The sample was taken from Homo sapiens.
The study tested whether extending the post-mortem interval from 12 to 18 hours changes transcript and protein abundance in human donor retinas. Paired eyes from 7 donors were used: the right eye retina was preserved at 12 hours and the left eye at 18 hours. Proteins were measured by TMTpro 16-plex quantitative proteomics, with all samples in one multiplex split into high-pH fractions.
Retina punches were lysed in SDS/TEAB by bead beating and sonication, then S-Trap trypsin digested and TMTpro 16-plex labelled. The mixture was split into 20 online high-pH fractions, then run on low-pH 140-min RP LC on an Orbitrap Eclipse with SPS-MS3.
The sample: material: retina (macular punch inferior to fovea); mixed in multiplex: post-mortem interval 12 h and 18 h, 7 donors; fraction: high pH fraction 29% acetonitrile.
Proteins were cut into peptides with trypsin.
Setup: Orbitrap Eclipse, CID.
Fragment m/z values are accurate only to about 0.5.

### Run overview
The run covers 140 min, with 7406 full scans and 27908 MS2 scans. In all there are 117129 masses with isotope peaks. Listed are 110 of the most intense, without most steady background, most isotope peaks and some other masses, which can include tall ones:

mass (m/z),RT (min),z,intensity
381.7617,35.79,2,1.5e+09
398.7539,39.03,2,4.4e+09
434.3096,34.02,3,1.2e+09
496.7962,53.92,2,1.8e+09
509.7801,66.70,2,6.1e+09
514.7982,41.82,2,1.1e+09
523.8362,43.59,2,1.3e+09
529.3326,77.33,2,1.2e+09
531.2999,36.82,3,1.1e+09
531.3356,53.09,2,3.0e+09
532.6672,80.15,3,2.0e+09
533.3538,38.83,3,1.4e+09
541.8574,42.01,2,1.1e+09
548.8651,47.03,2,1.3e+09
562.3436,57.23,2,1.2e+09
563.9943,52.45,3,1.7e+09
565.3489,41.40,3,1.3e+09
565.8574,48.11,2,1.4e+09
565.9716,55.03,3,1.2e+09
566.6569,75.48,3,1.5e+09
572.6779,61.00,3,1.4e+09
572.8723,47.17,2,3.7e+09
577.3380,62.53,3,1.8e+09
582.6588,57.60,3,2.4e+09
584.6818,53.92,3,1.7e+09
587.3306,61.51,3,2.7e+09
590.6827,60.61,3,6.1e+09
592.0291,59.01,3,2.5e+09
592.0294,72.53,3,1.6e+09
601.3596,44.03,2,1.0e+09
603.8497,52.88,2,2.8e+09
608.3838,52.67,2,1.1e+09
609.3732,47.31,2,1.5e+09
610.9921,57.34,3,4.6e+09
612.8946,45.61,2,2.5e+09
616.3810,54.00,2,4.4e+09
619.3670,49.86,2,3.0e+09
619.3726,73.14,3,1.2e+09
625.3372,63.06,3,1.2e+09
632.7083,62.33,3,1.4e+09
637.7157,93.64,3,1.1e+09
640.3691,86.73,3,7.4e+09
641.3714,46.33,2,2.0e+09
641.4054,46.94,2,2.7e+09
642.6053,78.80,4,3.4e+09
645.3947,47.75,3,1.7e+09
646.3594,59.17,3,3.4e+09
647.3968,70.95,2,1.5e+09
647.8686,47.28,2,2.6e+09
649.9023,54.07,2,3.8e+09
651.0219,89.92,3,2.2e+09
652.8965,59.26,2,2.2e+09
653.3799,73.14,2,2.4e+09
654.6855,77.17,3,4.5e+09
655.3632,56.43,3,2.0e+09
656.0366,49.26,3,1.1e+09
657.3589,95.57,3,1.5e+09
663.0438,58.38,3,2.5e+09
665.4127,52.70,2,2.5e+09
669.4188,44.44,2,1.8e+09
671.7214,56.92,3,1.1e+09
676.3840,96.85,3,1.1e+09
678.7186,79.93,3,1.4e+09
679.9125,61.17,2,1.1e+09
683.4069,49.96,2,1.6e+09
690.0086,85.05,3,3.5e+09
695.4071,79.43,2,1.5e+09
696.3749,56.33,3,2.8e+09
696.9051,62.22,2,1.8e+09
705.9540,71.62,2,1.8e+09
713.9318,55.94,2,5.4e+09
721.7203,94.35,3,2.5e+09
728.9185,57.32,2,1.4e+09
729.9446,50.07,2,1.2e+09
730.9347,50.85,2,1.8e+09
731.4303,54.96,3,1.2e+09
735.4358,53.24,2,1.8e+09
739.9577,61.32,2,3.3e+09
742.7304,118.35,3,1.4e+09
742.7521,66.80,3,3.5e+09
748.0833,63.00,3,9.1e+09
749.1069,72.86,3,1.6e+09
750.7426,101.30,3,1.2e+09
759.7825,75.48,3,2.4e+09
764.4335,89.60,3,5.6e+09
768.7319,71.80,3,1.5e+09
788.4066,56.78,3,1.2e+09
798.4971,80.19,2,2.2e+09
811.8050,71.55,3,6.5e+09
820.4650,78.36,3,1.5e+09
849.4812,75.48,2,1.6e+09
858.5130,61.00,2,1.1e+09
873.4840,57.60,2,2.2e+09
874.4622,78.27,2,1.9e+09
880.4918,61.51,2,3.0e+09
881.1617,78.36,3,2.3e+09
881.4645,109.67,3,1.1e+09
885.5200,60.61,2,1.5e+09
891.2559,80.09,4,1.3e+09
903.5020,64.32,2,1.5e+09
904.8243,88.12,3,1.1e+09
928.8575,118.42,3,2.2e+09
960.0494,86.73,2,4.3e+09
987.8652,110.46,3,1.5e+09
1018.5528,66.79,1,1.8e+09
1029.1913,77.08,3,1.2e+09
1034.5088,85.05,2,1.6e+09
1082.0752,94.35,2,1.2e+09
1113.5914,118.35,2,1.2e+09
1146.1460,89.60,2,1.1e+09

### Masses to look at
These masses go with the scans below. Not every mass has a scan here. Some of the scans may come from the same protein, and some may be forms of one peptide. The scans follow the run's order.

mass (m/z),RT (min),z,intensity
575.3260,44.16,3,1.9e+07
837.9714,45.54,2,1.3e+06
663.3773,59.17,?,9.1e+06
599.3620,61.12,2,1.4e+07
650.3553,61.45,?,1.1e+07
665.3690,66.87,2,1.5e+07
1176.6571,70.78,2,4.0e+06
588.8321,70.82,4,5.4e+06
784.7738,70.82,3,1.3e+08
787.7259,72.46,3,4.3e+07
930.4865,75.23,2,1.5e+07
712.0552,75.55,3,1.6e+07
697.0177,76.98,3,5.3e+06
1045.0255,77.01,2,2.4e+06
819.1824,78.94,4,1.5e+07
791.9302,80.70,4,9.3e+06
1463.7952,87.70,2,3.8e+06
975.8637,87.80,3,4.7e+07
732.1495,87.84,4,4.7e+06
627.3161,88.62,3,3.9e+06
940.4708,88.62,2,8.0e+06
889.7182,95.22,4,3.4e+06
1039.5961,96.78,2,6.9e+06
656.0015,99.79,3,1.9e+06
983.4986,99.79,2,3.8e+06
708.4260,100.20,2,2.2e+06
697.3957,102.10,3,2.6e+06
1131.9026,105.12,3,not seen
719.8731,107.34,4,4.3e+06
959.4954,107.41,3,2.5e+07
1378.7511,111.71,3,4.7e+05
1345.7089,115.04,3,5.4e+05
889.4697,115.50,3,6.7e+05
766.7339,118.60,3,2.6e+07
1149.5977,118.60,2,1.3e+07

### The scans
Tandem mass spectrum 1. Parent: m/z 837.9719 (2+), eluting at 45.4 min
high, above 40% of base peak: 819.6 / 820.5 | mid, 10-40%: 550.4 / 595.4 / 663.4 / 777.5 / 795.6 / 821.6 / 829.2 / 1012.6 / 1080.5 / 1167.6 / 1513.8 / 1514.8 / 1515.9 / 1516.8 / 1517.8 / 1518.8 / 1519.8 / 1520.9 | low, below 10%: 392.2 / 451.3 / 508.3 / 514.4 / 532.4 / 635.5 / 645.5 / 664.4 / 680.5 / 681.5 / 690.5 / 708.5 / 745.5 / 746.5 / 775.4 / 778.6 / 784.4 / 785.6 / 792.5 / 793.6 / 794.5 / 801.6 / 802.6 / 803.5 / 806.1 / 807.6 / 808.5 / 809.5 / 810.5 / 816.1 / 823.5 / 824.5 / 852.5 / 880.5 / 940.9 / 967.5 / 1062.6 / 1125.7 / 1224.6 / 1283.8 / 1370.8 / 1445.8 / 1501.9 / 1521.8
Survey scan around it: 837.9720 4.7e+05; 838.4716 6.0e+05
Match: (tmtpro)-SGTLC(cam)GSLSGK(tmtpro) (confidence 99%)
From: MAGUK p55 subfamily member 2 (MPP2, Q14168)
Marked peaks:
392.2	b(1)
451.3	y(1)
508.3	y(2)
532.4	b(3)-H2O
550.4	b(3)
595.4	y(3)
635.5	a(4)
645.5	b(4)-H2O
663.4	b(4)
664.4	b(4) 13C
690.5	y(4)-H2O
708.5	y(4)
777.5	y(5)-H2O
795.6	y(5)
823.5	b(5)
824.5	b(5) 13C
829.2	parent-H2O 2+
852.5	y(6)
880.5	b(6)
967.5	b(7)
1012.6	y(7)
1062.6	b(8)-H2O
1080.5	b(8)
1125.7	y(8)
1167.6	b(9)
1224.6	b(10)
1283.8	y(10)

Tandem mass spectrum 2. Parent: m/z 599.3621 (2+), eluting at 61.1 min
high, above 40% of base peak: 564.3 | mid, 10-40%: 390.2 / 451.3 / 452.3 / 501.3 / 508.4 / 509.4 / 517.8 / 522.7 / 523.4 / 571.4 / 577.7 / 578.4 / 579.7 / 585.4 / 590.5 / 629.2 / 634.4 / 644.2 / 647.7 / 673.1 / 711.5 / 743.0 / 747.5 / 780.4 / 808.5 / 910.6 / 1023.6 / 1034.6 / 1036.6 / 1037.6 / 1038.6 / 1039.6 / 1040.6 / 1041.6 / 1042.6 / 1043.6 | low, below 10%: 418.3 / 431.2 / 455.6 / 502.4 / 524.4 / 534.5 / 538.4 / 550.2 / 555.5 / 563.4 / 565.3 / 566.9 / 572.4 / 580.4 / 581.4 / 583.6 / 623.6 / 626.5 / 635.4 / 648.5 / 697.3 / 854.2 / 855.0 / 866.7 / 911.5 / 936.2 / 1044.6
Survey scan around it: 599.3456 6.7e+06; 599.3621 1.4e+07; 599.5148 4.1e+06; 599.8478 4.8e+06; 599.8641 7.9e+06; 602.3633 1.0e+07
Match: (tmtpro)-LSELYLR (confidence 85%) or something unlisted (confidence 15%)
From: Cilia- and flagella-associated protein 410 (CFAP410, O43822)
Marked peaks:
418.3	b(1)
451.3	y(3)
564.3	y(4)
565.3	y(4) 13C
590.5	parent-H2O 2+
634.4	b(3)
635.4	b(3) 13C
747.5	b(4)
780.4	y(6)
910.6	b(5)
911.5	b(5) 13C
1023.6	b(6)

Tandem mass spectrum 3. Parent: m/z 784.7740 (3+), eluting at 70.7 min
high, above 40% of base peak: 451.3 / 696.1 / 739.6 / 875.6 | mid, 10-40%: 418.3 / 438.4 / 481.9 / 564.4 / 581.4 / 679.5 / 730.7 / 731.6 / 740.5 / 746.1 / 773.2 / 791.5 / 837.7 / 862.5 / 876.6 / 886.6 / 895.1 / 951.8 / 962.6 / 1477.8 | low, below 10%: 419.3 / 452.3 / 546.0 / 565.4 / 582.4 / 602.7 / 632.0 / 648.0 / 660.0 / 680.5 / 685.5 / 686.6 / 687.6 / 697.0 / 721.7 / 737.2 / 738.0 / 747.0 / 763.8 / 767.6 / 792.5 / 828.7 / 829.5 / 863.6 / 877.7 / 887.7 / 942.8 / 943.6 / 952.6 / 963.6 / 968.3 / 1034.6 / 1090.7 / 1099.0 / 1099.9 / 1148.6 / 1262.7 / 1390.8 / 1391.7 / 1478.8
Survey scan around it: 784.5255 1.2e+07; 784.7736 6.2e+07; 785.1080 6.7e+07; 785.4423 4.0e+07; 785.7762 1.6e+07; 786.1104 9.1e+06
Match: (tmtpro)-LYPIAN(deam)GNNQSPVDIK(tmtpro) (confidence 90%)
From: Carbonic anhydrase 1 (CA1, P00915)
Marked peaks:
418.3	b(1)
419.3	b(1) 13C
438.4	y(5) 2+
451.3	y(1)
452.3	y(1) 13C
481.9	y(6) 2+
546.0	y(7) 2+
564.4	y(2)
565.4	y(2) 13C
581.4	b(2)
582.4	b(2) 13C
632.0	b(9) 2+
660.0	y(9) 2+
679.5	y(3)
680.5	y(3) 13C
696.1	b(10) 2+
730.7	b(11)-H2O 2+
739.6	b(11) 2+
746.1	y(11) 2+
791.5	b(4)
792.5	b(4) 13C
837.7	b(13) 2+
862.5	b(5)
863.6	b(5) 13C
875.6	y(5)
876.6	y(5) 13C
886.6	y(14) 2+
895.1	b(14) 2+
942.8	b(15)-H2O 2+
951.8	b(15) 2+
962.6	y(6)
963.6	y(6) 13C
968.3	y(15) 2+
1034.6	b(7)
1090.7	y(7)
1148.6	b(8)
1262.7	b(9)
1390.8	b(10)
1391.7	b(10) 13C
1477.8	b(11)
1478.8	b(11) 13C

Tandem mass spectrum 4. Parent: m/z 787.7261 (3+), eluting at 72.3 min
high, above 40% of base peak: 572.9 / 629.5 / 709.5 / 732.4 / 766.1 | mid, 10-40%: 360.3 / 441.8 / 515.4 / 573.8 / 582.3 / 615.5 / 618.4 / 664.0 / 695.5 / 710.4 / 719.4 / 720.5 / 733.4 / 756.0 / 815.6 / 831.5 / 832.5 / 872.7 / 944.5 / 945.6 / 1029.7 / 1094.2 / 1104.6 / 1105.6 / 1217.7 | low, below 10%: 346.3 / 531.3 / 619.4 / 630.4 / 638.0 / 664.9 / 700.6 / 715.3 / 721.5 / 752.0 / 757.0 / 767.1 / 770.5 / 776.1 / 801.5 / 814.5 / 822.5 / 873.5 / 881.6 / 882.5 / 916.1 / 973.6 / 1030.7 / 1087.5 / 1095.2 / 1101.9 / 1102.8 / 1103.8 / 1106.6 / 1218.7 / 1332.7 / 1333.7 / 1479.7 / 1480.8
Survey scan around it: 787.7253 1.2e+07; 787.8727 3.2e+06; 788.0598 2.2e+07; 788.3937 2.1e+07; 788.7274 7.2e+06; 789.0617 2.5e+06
Match: (tmtpro)-GYGHYFDLC(cam)LVNSNLER (confidence 99%)
From: MAGUK p55 subfamily member 2 (MPP2, Q14168)
Marked peaks:
360.3	b(4) 2+
441.8	b(5) 2+
515.4	b(6) 2+
531.3	y(4)
572.9	b(7) 2+
582.3	b(3)
618.4	y(5)
619.4	y(5) 13C
629.5	b(8) 2+
709.5	b(9) 2+
715.3	y(6)-NH3
719.4	b(4)
732.4	y(6)
733.4	y(6) 13C
766.1	b(10) 2+
814.5	y(7)-NH3
815.6	b(11) 2+
831.5	y(7)
832.5	y(7) 13C
872.7	b(12) 2+
881.6	y(14)-H2O 2+
882.5	b(5)
916.1	b(13) 2+
944.5	y(8)
945.6	y(8) 13C
1029.7	b(15) 2+
1087.5	y(9)-NH3
1094.2	b(16) 2+
1104.6	y(9)
1105.6	y(9) 13C
1217.7	y(10)
1218.7	y(10) 13C
1332.7	y(11)
1333.7	y(11) 13C
1479.7	y(12)
1480.8	y(12) 13C

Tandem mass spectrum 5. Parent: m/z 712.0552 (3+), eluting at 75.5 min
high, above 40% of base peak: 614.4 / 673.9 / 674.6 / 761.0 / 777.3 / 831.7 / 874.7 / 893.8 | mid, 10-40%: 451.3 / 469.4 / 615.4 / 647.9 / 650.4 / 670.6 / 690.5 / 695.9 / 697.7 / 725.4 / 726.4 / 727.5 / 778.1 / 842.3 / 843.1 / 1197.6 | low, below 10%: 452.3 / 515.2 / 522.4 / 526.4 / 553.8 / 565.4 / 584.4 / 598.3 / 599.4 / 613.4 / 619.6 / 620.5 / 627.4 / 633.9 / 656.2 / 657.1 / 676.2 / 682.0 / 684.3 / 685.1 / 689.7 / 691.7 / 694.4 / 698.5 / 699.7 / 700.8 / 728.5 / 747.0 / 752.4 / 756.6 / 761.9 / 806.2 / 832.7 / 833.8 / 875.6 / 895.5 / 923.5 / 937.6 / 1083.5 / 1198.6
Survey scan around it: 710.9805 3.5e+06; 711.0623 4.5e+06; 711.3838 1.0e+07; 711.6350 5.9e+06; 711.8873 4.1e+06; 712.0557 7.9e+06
Match: (tmtpro)-ELDNFC(cam)NPIIYK(tmtpro) (confidence 99%)
From: Heat shock 70 kDa protein 4L (HSPA4L, O95757)
Marked peaks:
451.3	y(1)
452.3	y(1) 13C
469.4	y(5) 2+
526.4	y(6) 2+
599.4	b(7) 2+
614.4	y(2)
615.4	y(2) 13C
647.9	b(8) 2+
727.5	y(3)
728.5	y(3) 13C
761.0	b(10) 2+
842.3	b(11) 2+ or y(11)-H2O 2+
923.5	b(5)
937.6	y(5)
1083.5	b(6)
1197.6	b(7)
1198.6	b(7) 13C

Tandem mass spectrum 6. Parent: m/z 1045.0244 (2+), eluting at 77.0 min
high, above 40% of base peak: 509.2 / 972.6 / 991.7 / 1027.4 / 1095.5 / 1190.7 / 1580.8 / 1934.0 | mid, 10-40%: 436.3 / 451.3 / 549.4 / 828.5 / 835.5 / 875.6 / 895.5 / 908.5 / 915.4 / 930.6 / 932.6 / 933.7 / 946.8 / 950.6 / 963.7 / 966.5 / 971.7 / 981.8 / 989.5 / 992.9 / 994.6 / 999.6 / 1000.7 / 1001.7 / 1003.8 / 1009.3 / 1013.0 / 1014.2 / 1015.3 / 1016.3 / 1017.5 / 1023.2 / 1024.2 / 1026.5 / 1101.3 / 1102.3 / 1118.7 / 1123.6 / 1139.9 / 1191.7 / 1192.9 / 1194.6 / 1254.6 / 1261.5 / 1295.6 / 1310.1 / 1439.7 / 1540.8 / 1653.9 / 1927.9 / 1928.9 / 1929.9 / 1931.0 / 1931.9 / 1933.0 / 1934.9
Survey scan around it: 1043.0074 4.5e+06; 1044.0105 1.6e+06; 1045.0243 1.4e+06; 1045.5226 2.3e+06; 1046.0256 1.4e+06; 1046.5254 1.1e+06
Match: (tmtpro)-MLTNAMEVTGLDGNYR (confidence 99%)
From: Serine/threonine-protein kinase mTOR (MTOR, P42345)
Marked peaks:
436.3	b(1)
509.2	y(4)
549.4	b(2)
835.5	b(5)
895.5	y(8)
966.5	b(6)
994.6	y(9)
1095.5	b(7)
1123.6	y(10)
1194.6	b(8)
1254.6	y(11)
1295.6	b(9)
1439.7	y(13)
1540.8	y(14)
1580.8	b(12)
1653.9	y(15)

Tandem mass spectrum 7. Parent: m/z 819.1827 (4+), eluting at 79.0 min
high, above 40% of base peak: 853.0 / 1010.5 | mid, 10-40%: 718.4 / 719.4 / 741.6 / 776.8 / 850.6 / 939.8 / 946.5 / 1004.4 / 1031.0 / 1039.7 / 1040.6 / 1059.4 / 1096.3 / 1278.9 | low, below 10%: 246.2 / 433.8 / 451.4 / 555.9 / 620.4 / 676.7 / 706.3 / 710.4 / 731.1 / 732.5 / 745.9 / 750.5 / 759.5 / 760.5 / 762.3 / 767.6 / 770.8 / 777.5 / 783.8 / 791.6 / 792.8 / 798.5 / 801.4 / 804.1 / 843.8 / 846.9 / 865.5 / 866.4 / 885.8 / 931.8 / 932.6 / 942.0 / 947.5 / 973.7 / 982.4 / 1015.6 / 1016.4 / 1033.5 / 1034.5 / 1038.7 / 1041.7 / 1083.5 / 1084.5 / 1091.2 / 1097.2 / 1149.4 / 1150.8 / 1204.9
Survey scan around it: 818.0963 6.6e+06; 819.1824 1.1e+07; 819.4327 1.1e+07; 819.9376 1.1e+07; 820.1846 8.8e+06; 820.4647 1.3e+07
Match: (tmtpro)-K(tmtpro)EPFELEAFYTNLHEVPYPDAR (confidence 99%)
From: Heat shock 70 kDa protein 4L (HSPA4L, O95757)
Marked peaks:
246.2	y(2)
433.8	b(2) 2+
555.9	b(4) 2+
620.4	b(5) 2+
706.3	y(12) 2+
718.4	y(6)
719.4	y(6) 13C
741.6	b(7) 2+
776.8	b(14) 3+ or b(8) 2+
850.6	b(9) 2+
853.0	b(16) 3+
939.8	b(18) 3+
946.5	y(8)
947.5	y(8) 13C
1010.5	b(20) 3+
1031.0	b(12)-H2O 2+ or b(12)-NH3 2+
1039.7	b(12) 2+
1083.5	y(9)
1084.5	y(9) 13C
1096.3	b(13) 2+
1204.9	y(20) 2+
1278.9	b(16) 2+

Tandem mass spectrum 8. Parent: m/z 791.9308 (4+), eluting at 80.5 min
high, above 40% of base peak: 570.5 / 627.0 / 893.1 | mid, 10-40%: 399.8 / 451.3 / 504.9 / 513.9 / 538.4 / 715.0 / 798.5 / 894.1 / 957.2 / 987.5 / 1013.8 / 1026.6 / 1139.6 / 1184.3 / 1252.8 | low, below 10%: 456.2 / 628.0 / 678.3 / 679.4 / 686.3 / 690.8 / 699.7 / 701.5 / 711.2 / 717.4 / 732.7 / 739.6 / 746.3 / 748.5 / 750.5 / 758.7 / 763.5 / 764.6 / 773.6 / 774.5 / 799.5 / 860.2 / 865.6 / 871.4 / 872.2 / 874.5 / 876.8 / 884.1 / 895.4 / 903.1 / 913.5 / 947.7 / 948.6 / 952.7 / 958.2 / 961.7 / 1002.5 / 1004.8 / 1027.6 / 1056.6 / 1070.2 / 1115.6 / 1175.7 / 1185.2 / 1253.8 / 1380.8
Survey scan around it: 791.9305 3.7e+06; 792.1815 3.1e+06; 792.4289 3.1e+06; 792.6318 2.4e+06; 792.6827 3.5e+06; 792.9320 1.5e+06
Match: (tmtpro)-ATFSDSLLIQPTSAGSTDR(cit)LPYSK(tmtpro) (confidence 55%) or something unlisted (confidence 45%)
From: Isoform 4 of Microtubule-associated protein 2 (MAP2, P11137-4), if the peptide is right
Marked peaks:
399.8	y(4) 2+
451.3	y(1)
513.9	b(7) 2+
538.4	y(2)
570.5	b(8) 2+
627.0	b(9) 2+
701.5	y(3)
715.0	y(10) 2+
750.5	y(11) 2+
798.5	y(4)
799.5	y(4) 13C
893.1	y(14) 2+
895.4	b(6)-H2O
913.5	b(6)
957.2	y(15) 2+
1013.8	y(16) 2+
1026.6	b(7)
1027.6	b(7) 13C
1070.2	y(17) 2+
1139.6	b(8)
1184.3	b(20) 2+
1252.8	b(9)
1253.8	b(9) 13C
1380.8	b(10)

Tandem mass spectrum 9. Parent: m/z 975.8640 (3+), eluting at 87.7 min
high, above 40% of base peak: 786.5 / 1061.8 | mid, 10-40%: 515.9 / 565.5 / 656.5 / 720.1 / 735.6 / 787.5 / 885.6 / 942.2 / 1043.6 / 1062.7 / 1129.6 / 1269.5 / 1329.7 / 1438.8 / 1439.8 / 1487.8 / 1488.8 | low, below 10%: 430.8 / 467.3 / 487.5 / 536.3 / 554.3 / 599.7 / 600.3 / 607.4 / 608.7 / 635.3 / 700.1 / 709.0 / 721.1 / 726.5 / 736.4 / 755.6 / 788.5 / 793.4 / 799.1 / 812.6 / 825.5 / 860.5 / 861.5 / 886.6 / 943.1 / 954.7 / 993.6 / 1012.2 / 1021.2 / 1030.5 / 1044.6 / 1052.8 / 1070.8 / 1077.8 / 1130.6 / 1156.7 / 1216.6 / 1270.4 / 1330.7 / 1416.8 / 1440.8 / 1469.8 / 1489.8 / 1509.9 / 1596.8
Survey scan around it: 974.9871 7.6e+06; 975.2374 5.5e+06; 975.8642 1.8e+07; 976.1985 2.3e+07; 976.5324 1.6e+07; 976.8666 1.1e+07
Match: (tmtpro)-GPSADGALGVSISAPGGAIASVPNWTLR (confidence 90%)
From: Tripeptidyl-peptidase 2 (TPP2, P29144)
Marked peaks:
515.9	b(9) 2+
565.5	b(10) 2+
720.1	y(14) 2+
735.6	b(14)-H2O 2+
755.6	y(15) 2+
786.5	y(6)
787.5	y(6) 13C
799.1	y(16) 2+
812.6	b(16)-H2O 2+
860.5	b(7)
861.5	b(7) 13C
885.6	y(7) or b(18) 2+
942.2	b(19) 2+
1012.2	b(21)-H2O 2+
1021.2	b(21) 2+
1030.5	b(9)
1043.6	y(9)
1044.6	y(9) 13C
1061.8	b(22)-H2O 2+
1070.8	b(22) 2+
1129.6	b(10)
1130.6	b(10) 13C
1156.7	y(10)
1216.6	b(11)
1269.5	b(25) 2+
1329.7	b(12)
1330.7	b(12) 13C
1416.8	b(13)
1438.8	y(14)
1439.8	y(14) 13C
1469.8	b(14)-H2O
1487.8	b(14)
1488.8	b(14) 13C
1509.9	y(15)
1596.8	y(16)

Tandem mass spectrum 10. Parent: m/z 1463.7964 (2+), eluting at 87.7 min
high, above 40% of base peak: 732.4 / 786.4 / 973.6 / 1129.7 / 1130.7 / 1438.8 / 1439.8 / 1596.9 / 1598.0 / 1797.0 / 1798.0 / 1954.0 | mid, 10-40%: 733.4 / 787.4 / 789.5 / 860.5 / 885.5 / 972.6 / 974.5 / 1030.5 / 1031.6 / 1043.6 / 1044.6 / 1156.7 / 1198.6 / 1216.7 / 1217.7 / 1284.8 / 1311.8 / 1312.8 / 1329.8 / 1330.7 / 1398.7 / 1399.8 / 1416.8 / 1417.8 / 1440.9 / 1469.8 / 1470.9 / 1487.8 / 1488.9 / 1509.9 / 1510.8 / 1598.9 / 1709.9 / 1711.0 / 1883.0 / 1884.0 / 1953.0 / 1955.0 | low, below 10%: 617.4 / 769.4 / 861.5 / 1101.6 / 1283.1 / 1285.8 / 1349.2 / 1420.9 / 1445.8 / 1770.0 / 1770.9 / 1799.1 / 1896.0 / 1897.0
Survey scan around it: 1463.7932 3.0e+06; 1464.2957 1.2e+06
Match: (tmtpro)-GPSADGALGVSISAPGGAIASVPNWTLR selected as M+1 (confidence 99%)
From: Tripeptidyl-peptidase 2 (TPP2, P29144)
Marked peaks:
617.4	b(4)
732.4	b(5)
733.4	b(5) 13C
769.4	y(6)-NH3
786.4	y(6)
787.4	y(6) 13C
789.5	b(6)
860.5	b(7)
861.5	b(7) 13C
885.5	y(7)
972.6	y(8)
973.6	b(8)
974.5	b(8) 13C
1030.5	b(9)
1031.6	b(9) 13C
1043.6	y(9)
1044.6	y(9) 13C
1101.6	a(10)
1129.7	b(10)
1130.7	b(10) 13C
1156.7	y(10)
1198.6	b(11)-H2O
1216.7	b(11)
1217.7	b(11) 13C
1283.1	y(27) 2+
1284.8	y(12)
1285.8	y(12) 13C
1311.8	b(12)-H2O
1312.8	b(12)-H2O 13C
1329.8	b(12)
1330.7	b(12) 13C
1398.7	b(13)-H2O
1399.8	b(13)-H2O 13C
1416.8	b(13)
1417.8	b(13) 13C
1420.9	y(14)-H2O
1438.8	y(14)
1439.8	y(14) 13C
1469.8	b(14)-H2O
1470.9	b(14)-H2O 13C
1487.8	b(14)
1488.9	b(14) 13C
1509.9	y(15)
1510.8	y(15) 13C
1596.9	y(16)
1598.0	y(16) 13C
1709.9	y(17)
1711.0	y(17) 13C
1770.0	b(18)
1770.9	b(18) 13C
1797.0	y(18)
1798.0	y(18) 13C
1883.0	b(19)
1884.0	b(19) 13C
1896.0	y(19)
1897.0	y(19) 13C
1953.0	y(20)
1954.0	b(20)
1955.0	b(20) 13C

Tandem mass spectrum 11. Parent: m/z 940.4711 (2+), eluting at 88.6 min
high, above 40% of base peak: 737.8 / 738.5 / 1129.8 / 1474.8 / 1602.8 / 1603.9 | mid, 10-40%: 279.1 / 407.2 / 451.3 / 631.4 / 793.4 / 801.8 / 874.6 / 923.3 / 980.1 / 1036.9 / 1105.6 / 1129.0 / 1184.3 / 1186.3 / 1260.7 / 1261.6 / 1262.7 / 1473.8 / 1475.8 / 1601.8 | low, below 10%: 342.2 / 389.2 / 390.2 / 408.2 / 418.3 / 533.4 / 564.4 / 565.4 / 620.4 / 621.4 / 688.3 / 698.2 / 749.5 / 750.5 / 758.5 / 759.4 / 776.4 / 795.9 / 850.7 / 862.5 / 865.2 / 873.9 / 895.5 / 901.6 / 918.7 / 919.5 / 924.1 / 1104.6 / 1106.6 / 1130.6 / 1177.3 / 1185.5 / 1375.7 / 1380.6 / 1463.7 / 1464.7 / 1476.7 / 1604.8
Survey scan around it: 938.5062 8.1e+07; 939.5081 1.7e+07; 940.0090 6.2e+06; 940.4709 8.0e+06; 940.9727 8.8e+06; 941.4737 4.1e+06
Match: (tmtpro)-LDPQC(cam)WGVNVQPY (confidence 90%)
From: Serine hydroxymethyltransferase, cytosolic (SHMT1, P34896)
Marked peaks:
279.1	y(2)
389.2	y(3)-H2O
407.2	y(3)
418.3	b(1)
533.4	b(2)
620.4	y(5)
758.5	b(4)
776.4	y(7)
901.6	b(5)-NH3
1104.6	b(6)
1260.7	b(8)
1473.8	b(10)
1601.8	b(11)

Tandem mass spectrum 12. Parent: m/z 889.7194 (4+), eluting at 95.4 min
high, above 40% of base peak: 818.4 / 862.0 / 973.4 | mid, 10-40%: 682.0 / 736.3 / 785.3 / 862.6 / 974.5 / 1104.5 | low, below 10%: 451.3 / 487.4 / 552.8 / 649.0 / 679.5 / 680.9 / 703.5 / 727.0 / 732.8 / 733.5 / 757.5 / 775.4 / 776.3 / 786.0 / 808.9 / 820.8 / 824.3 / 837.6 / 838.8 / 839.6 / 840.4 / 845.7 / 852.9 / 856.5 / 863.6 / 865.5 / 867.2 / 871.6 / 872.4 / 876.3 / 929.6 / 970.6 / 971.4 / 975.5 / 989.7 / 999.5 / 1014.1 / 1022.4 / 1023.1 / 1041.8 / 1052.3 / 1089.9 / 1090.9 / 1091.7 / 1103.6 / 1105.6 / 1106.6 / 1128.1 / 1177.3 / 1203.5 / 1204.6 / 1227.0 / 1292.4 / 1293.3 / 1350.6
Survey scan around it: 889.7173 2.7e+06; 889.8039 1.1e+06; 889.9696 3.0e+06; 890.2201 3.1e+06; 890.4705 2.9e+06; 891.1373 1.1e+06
Match: (tmtpro)-LLLHSDRDPIPDVPAVYFVMPTEENIDR (confidence 99%)
From: Sec1 family domain-containing protein 1 (SCFD1, Q8WVM8)
Marked peaks:
487.4	y(8) 2+
682.0	b(16) 3+
736.3	b(17) 3+
775.4	y(6)
785.3	b(18) 3+
818.4	b(19) 3+
862.0	b(20) 3+
876.3	y(7)
973.4	y(8)
974.5	y(8) 13C
1104.5	y(9)
1105.6	y(9) 13C
1177.3	b(18) 2+
1203.5	y(10)
1204.6	y(10) 13C
1292.4	b(20) 2+
1350.6	y(11)

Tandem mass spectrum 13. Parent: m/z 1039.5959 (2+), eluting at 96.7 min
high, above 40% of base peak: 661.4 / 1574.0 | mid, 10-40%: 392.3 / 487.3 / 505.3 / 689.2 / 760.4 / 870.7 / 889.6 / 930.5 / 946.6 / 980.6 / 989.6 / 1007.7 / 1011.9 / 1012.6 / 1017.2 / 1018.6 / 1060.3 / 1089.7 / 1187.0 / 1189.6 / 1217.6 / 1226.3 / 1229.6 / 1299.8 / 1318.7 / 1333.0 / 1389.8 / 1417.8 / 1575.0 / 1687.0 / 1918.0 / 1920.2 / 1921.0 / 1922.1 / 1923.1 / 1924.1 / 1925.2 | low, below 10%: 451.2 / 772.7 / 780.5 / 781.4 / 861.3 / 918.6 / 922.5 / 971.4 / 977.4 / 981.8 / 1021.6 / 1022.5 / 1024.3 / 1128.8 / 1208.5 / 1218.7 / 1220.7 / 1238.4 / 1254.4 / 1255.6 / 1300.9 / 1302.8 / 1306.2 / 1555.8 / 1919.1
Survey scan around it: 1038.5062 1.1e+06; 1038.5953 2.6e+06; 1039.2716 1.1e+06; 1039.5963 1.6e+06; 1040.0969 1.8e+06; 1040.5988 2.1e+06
Match: (tmtpro)-SLPSATGAAELDLIFLR (confidence 99%)
From: MAGUK p55 subfamily member 2 (MPP2, Q14168)
Marked peaks:
392.3	b(1)
487.3	b(2)-H2O
505.3	b(2)
661.4	y(5)
689.2	b(4)
760.4	b(5)
861.3	b(6)
889.6	y(7)
918.6	b(7)
971.4	b(8)-H2O
989.6	b(8)
1018.6	y(8)
1089.7	y(9)
1189.6	b(10)
1217.6	y(11)
1218.7	y(11) 13C
1302.8	b(11)
1318.7	y(12)
1389.8	y(13)
1417.8	b(12)
1555.8	y(15)-H2O
1574.0	y(15)
1575.0	y(15) 13C
1687.0	y(16)

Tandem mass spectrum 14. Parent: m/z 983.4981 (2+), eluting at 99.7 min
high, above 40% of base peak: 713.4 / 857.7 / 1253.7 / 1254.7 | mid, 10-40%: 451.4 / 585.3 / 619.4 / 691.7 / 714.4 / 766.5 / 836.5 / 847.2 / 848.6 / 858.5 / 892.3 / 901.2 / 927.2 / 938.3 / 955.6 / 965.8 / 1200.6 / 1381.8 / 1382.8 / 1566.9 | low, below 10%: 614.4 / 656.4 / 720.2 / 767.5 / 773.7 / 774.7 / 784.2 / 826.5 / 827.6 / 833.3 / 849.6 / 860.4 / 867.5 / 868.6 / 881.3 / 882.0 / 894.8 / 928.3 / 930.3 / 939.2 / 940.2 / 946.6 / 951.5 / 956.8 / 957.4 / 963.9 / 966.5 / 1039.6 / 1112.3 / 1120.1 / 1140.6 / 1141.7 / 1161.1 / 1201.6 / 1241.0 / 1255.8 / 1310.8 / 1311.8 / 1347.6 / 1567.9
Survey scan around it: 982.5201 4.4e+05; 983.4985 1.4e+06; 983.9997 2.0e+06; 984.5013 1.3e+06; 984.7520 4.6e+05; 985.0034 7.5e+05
Match: (tmtpro)-NSLFTGDTLGAGQFSF (confidence 99%)
From: Sec1 family domain-containing protein 1 (SCFD1, Q8WVM8)
Marked peaks:
585.3	y(5)
619.4	b(3)
656.4	y(6)
713.4	y(7)
714.4	y(7) 13C
766.5	b(4)
767.5	b(4) 13C
826.5	y(8)
867.5	b(5)
1039.6	b(7)
1140.6	b(8)
1200.6	y(12)
1201.6	y(12) 13C
1253.7	b(9)
1254.7	b(9) 13C
1310.8	b(10)
1311.8	b(10) 13C
1347.6	y(13)
1381.8	b(11)
1382.8	b(11) 13C
1566.9	b(13)
1567.9	b(13) 13C

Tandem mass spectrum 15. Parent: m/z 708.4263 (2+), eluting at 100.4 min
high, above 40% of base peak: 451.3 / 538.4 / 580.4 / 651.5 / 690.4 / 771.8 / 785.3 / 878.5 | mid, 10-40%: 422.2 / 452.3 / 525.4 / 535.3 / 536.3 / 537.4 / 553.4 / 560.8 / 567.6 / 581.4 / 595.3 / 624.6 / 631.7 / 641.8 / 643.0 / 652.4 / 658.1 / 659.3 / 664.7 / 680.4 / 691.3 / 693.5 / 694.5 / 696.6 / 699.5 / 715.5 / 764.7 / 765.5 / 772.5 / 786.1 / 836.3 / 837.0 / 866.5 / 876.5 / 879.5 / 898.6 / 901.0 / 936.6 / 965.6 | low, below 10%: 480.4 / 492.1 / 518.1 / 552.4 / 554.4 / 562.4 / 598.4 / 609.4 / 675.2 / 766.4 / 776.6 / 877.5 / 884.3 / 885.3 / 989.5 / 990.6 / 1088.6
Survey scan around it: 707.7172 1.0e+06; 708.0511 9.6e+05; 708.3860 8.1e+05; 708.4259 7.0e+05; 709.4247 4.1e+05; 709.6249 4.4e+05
Match: (tmtpro)-M(ox)EALISK(tmtpro) (confidence 45%) or (tmtpro)-FEIAAEK(tmtpro) (confidence 40%) or (tmtpro)-TMDITVK(tmtpro) (confidence 15%)
More than one peptide fits the precursor and some of the fragments.
From: Laminin subunit gamma-2 (LAMC2, Q13753), if the peptide is right
Marked peaks (best match):
451.3	y(1)
452.3	b(1)
538.4	y(2)
553.4	a(2)
651.5	y(3)
652.4	b(3)
699.5	parent-H2O 2+
764.7	y(4)
765.5	b(4)
766.4	b(4) 13C
878.5	b(5)
879.5	b(5) 13C
965.6	b(6)

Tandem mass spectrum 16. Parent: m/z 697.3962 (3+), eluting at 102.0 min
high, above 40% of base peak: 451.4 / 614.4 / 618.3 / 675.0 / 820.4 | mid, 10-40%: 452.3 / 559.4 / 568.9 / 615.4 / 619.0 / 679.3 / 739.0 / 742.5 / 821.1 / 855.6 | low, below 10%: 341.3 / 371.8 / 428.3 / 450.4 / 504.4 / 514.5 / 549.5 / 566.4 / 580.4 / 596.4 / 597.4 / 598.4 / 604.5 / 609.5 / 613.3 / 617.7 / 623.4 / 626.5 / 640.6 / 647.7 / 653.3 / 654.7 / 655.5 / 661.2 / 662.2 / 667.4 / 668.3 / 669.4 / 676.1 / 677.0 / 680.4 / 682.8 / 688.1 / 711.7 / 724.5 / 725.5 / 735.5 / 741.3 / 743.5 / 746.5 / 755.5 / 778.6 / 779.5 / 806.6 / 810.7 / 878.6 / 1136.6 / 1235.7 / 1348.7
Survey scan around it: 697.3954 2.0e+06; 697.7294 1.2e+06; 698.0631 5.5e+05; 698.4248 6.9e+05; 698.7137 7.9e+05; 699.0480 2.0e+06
Match: (tmtpro)-MLSELEEVIQYK(tmtpro) (confidence 99%)
From: Serine/threonine-protein kinase mTOR (MTOR, P42345)
Marked peaks:
371.8	y(3) 2+
428.3	y(4) 2+
451.4	y(1)
452.3	y(1) 13C
504.4	b(6) 2+
568.9	b(7) 2+
596.4	y(2)-H2O
614.4	y(2)
615.4	y(2) 13C
618.3	b(8) 2+
675.0	b(9) 2+
724.5	y(3)-H2O
739.0	b(10) 2+
742.5	y(3)
743.5	y(3) 13C
820.4	b(11) 2+
855.6	y(4)
878.6	b(5)
1136.6	b(7)
1235.7	b(8)
1348.7	b(9)

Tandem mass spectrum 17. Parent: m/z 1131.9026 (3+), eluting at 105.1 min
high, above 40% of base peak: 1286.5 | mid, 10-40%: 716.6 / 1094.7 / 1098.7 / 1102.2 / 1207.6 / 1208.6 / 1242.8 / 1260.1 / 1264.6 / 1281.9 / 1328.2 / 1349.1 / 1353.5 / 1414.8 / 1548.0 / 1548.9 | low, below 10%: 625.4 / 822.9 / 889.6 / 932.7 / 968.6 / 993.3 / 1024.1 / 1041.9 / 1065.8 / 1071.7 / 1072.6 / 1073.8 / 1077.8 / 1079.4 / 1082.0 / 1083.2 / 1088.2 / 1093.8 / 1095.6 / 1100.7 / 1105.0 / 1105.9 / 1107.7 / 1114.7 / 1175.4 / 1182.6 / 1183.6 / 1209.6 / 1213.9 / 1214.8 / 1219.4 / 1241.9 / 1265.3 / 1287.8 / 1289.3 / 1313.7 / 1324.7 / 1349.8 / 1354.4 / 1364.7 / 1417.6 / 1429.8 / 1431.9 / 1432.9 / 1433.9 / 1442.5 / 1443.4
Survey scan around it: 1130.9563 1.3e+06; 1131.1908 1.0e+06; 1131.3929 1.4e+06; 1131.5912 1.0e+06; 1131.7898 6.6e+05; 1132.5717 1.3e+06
Match: (tmtpro)-LMSANASDLPLNIEC(cam)FMN(deam)DLDVSSK(tmtpro) (confidence 60%) or something unlisted (confidence 40%)
From: Heat shock 70 kDa protein 4L (HSPA4L, O95757), if the peptide is right
Marked peaks:
625.4	y(3)
1182.6	y(8)
1207.6	b(9)
1208.6	b(9) 13C
1242.8	y(19)-H2O 2+
1313.7	y(9)
1417.6	b(11)

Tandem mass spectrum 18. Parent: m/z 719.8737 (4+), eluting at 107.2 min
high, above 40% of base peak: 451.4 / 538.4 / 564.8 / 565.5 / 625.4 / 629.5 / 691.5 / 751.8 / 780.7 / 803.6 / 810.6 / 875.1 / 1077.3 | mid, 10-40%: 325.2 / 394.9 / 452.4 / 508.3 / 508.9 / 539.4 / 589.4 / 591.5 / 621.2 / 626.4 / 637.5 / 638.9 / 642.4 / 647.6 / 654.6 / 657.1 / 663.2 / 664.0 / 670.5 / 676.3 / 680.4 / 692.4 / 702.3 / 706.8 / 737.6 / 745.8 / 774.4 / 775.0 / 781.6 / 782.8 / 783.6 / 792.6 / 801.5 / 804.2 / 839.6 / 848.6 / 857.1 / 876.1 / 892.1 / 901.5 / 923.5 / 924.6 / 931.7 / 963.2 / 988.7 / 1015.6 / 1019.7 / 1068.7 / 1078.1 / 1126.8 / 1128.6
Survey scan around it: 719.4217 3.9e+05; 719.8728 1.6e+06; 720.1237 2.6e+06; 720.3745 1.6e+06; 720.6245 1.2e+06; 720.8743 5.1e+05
Match: (tmtpro)-ASDLPLNIEC(cam)FMNDLDVSSK(tmtpro) (confidence 99%)
From: Heat shock 70 kDa protein 4L (HSPA4L, O95757)
Marked peaks:
451.4	y(1)
452.4	y(1) 13C
538.4	y(2)
539.4	y(2) 13C
591.5	y(8) 2+
625.4	y(3)
626.4	y(3) 13C
657.1	y(9) 2+
691.5	b(4)
692.4	b(4) 13C
810.6	y(11) 2+
839.6	y(5) or b(12)-H2O 2+
848.6	b(12) 2+
875.1	y(12) 2+
901.5	b(6)
931.7	y(13) 2+
963.2	b(14) 2+
988.7	y(14) 2+
1015.6	b(7)
1019.7	b(15) 2+
1077.3	b(16) 2+
1126.8	b(17) 2+
1128.6	b(8)

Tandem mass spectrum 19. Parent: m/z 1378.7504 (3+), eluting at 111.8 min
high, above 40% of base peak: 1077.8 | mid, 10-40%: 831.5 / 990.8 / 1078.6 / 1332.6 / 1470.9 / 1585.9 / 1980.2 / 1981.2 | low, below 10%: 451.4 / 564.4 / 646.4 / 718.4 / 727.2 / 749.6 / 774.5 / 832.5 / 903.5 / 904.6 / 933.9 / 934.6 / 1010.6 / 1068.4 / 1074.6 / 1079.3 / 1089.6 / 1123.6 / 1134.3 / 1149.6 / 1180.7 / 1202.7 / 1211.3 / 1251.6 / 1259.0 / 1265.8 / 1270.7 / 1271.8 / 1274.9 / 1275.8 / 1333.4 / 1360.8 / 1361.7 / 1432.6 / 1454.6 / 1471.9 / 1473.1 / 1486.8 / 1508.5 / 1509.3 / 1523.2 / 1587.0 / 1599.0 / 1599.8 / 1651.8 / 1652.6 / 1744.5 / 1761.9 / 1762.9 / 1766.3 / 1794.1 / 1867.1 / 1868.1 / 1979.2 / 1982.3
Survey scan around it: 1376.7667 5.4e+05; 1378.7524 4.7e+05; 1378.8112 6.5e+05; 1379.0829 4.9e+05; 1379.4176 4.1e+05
Match: (tmtpro)-SLVNIPADGVTVDPALLPPAC(cam)LGALGDLSVEQPVQFR selected as M+1 (confidence 90%)
From: Lipopolysaccharide-responsive and beige-like anchor protein (LRBA, P50851)
Marked peaks:
646.4	y(5)
718.4	b(4)
774.5	y(6)
831.5	b(5)
832.5	b(5) 13C
903.5	y(7)
904.6	y(7) 13C
990.8	b(17) 2+
1077.8	y(20) 2+
1089.6	y(9)
1134.3	y(21) 2+
1202.7	y(10)
1265.8	y(24)-H2O 2+
1270.7	b(10)
1271.8	b(10) 13C
1274.9	y(24) 2+
1332.6	y(25) 2+
1470.9	b(12)
1471.9	b(12) 13C
1585.9	b(13)
1587.0	b(13) 13C
1651.8	y(32) 2+
1744.5	b(32) 2+
1867.1	b(16)
1868.1	b(16) 13C
1980.2	b(17) or b(36) 2+

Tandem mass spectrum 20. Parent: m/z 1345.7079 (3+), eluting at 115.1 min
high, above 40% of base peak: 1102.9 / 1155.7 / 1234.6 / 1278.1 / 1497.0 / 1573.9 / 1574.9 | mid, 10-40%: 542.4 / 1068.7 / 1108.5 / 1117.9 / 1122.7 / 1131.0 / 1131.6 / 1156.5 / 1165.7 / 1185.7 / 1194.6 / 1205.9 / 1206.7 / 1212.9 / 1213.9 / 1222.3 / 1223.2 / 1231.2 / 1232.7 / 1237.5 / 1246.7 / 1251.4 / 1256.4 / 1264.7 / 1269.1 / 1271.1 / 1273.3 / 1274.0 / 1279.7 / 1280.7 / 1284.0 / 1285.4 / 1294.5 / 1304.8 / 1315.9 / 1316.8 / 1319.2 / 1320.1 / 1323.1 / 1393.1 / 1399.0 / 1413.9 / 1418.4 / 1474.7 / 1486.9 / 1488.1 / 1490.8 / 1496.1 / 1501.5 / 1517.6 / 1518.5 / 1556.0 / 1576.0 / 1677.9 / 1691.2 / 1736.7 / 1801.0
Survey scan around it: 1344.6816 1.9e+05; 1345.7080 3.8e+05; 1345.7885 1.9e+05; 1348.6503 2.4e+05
Match: (tmtpro)-PVAATNSETAM(ox)QQVLDNLGSLPSATGAAELDLIFLR selected as M+1 (confidence 55%) or something unlisted (confidence 45%)
From: MAGUK p55 subfamily member 2 (MPP2, Q14168), if the peptide is right
Marked peaks:
1102.9	b(18) 2+
1131.0	b(19) 2+
1165.7	b(20)-H2O 2+
1222.3	b(21)-H2O 2+
1231.2	b(21) 2+
1246.7	b(10)
1279.7	b(22) 2+
1323.1	b(23) 2+
1573.9	y(15)
1574.9	y(15) 13C

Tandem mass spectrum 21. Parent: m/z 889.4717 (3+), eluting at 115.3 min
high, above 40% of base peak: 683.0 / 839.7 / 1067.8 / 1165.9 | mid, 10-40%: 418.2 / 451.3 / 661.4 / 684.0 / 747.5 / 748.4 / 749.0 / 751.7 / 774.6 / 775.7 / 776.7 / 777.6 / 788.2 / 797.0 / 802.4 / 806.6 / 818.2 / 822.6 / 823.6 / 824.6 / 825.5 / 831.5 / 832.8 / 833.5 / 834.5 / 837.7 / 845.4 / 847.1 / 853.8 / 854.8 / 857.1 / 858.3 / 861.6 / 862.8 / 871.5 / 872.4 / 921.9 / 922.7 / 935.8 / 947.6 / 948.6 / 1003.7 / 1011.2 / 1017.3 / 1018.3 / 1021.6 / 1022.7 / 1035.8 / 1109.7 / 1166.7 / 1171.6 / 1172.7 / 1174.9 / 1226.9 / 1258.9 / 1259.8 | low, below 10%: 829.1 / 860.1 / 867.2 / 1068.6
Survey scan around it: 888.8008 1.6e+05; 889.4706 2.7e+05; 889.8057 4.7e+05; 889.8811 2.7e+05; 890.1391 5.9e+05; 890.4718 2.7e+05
Match: (tmtpro)-LTDISIC(cam)QEMPSLEVITLSVN (confidence 85%) or something unlisted (confidence 15%)
From: Cilia- and flagella-associated protein 410 (CFAP410, O43822)
Marked peaks:
418.2	b(1)
683.0	b(9) 2+
747.5	b(4)
748.4	b(10) 2+
797.0	b(11) 2+
834.5	b(5)
947.6	b(6)
948.6	b(6) 13C
1011.2	b(15) 2+
1067.8	b(16) 2+
1165.9	b(18)-H2O 2+
1171.6	y(11)
1172.7	y(11) 13C
1174.9	b(18) 2+

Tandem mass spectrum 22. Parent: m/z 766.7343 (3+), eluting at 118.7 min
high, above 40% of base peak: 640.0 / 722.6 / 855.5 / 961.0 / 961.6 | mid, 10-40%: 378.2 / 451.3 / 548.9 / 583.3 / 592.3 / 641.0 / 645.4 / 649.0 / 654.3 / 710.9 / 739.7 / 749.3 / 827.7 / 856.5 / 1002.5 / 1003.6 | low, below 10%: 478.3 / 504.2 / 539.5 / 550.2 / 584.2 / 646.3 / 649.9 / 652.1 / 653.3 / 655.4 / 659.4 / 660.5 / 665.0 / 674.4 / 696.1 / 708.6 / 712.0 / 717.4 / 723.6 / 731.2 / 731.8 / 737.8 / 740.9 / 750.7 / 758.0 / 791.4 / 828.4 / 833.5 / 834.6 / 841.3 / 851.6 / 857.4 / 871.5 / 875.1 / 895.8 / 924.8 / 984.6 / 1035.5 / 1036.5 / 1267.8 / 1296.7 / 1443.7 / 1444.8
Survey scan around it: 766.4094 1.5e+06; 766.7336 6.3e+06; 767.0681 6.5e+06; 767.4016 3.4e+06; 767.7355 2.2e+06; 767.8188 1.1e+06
Match: (tmtpro)-EEVESFASLFPLPGLPDF (confidence 90%)
From: Serine hydroxymethyltransferase, cytosolic (SHMT1, P34896)
Marked peaks:
378.2	y(3)
548.9	b(7) 2+
592.3	b(8) 2+
640.0	b(9)-H2O 2+
645.4	y(6)
646.3	y(6) 13C
649.0	b(9) 2+
722.6	b(10) 2+
791.4	b(4)
827.7	b(12) 2+
855.5	y(8)
856.5	y(8) 13C
961.0	b(15) 2+
1002.5	y(9)
1003.6	y(9) 13C
1296.7	b(9)
1443.7	b(10)
1444.8	b(10) 13C

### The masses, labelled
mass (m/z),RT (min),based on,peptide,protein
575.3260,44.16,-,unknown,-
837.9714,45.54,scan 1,(tmtpro)-SGTLC(cam)GSLSGK(tmtpro),MPP2
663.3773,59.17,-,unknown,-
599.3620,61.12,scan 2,(tmtpro)-LSELYLR,CFAP410
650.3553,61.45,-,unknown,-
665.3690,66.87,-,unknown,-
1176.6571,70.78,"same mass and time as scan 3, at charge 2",(tmtpro)-LYPIAN(deam)GNNQSPVDIK(tmtpro),CA1
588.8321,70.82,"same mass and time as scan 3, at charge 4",(tmtpro)-LYPIAN(deam)GNNQSPVDIK(tmtpro),CA1
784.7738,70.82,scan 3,(tmtpro)-LYPIAN(deam)GNNQSPVDIK(tmtpro),CA1
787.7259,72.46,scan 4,(tmtpro)-GYGHYFDLC(cam)LVNSNLER,MPP2
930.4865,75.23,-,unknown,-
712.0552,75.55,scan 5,(tmtpro)-ELDNFC(cam)NPIIYK(tmtpro),HSPA4L
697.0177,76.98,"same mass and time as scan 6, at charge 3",(tmtpro)-MLTNAMEVTGLDGNYR,MTOR
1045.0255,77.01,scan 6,(tmtpro)-MLTNAMEVTGLDGNYR,MTOR
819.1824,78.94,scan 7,(tmtpro)-K(tmtpro)EPFELEAFYTNLHEVPYPDAR,HSPA4L
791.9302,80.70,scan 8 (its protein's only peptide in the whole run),(tmtpro)-ATFSDSLLIQPTSAGSTDR(cit)LPYSK(tmtpro) (uncertain),"MAP2, if the peptide is right (rests on one peptide)"
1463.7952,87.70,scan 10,(tmtpro)-GPSADGALGVSISAPGGAIASVPNWTLR selected as M+1,TPP2
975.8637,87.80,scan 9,(tmtpro)-GPSADGALGVSISAPGGAIASVPNWTLR,TPP2
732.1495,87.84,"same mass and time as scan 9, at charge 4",(tmtpro)-GPSADGALGVSISAPGGAIASVPNWTLR,TPP2
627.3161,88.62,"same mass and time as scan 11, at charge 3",(tmtpro)-LDPQC(cam)WGVNVQPY,SHMT1
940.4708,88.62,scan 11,(tmtpro)-LDPQC(cam)WGVNVQPY,SHMT1
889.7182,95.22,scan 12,(tmtpro)-LLLHSDRDPIPDVPAVYFVMPTEENIDR,SCFD1
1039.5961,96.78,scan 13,(tmtpro)-SLPSATGAAELDLIFLR,MPP2
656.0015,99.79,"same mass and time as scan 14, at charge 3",(tmtpro)-NSLFTGDTLGAGQFSF,SCFD1
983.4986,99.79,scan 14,(tmtpro)-NSLFTGDTLGAGQFSF,SCFD1
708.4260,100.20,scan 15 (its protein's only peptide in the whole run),(tmtpro)-M(ox)EALISK(tmtpro) (only a guess),"LAMC2, if the peptide is right (rests on one peptide)"
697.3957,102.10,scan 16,(tmtpro)-MLSELEEVIQYK(tmtpro),MTOR
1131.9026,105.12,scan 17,(tmtpro)-LMSANASDLPLNIEC(cam)FMN(deam)DLDVSSK(tmtpro) (uncertain),"HSPA4L, if the peptide is right"
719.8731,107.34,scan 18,(tmtpro)-ASDLPLNIEC(cam)FMNDLDVSSK(tmtpro),HSPA4L
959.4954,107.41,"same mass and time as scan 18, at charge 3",(tmtpro)-ASDLPLNIEC(cam)FMNDLDVSSK(tmtpro),HSPA4L
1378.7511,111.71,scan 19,(tmtpro)-SLVNIPADGVTVDPALLPPAC(cam)LGALGDLSVEQPVQFR selected as M+1,LRBA
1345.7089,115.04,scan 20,(tmtpro)-PVAATNSETAM(ox)QQVLDNLGSLPSATGAAELDLIFLR selected as M+1 (uncertain),"MPP2, if the peptide is right"
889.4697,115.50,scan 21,(tmtpro)-LTDISIC(cam)QEMPSLEVITLSVN,CFAP410
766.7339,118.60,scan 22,(tmtpro)-EEVESFASLFPLPGLPDF,SHMT1
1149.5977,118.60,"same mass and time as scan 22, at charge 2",(tmtpro)-EEVESFASLFPLPGLPDF,SHMT1

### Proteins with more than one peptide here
- Scans 1, 4 and 13: 3 peptides of MAGUK p55 subfamily member 2 (MPP2, Q14168). These scans cover residues 21-37, 330-340 and 535-551 of its 576 residues. Scan 20 may belong here too.
- Scans 2 and 21: 2 peptides of Cilia- and flagella-associated protein 410 (CFAP410, O43822). These scans cover residues 30-50 and 64-70 of its 256 residues.
- Scans 5, 7 and 18: 3 peptides of Heat shock 70 kDa protein 4L (HSPA4L, O95757). These scans cover residues 281-300, 437-458 and 777-788 of its 839 residues. Scan 17 may belong here too.
- Scans 6 and 16: 2 peptides of Serine/threonine-protein kinase mTOR (MTOR, P42345). These scans cover residues 1595-1606 and 2382-2397 of its 2549 residues.
- Scans 11 and 22: 2 peptides of Serine hydroxymethyltransferase, cytosolic (SHMT1, P34896). These scans cover residues 106-118 and 466-483 of its 483 residues.
- Scans 12 and 14: 2 peptides of Sec1 family domain-containing protein 1 (SCFD1, Q8WVM8). These scans cover residues 74-101 and 238-253 of its 642 residues.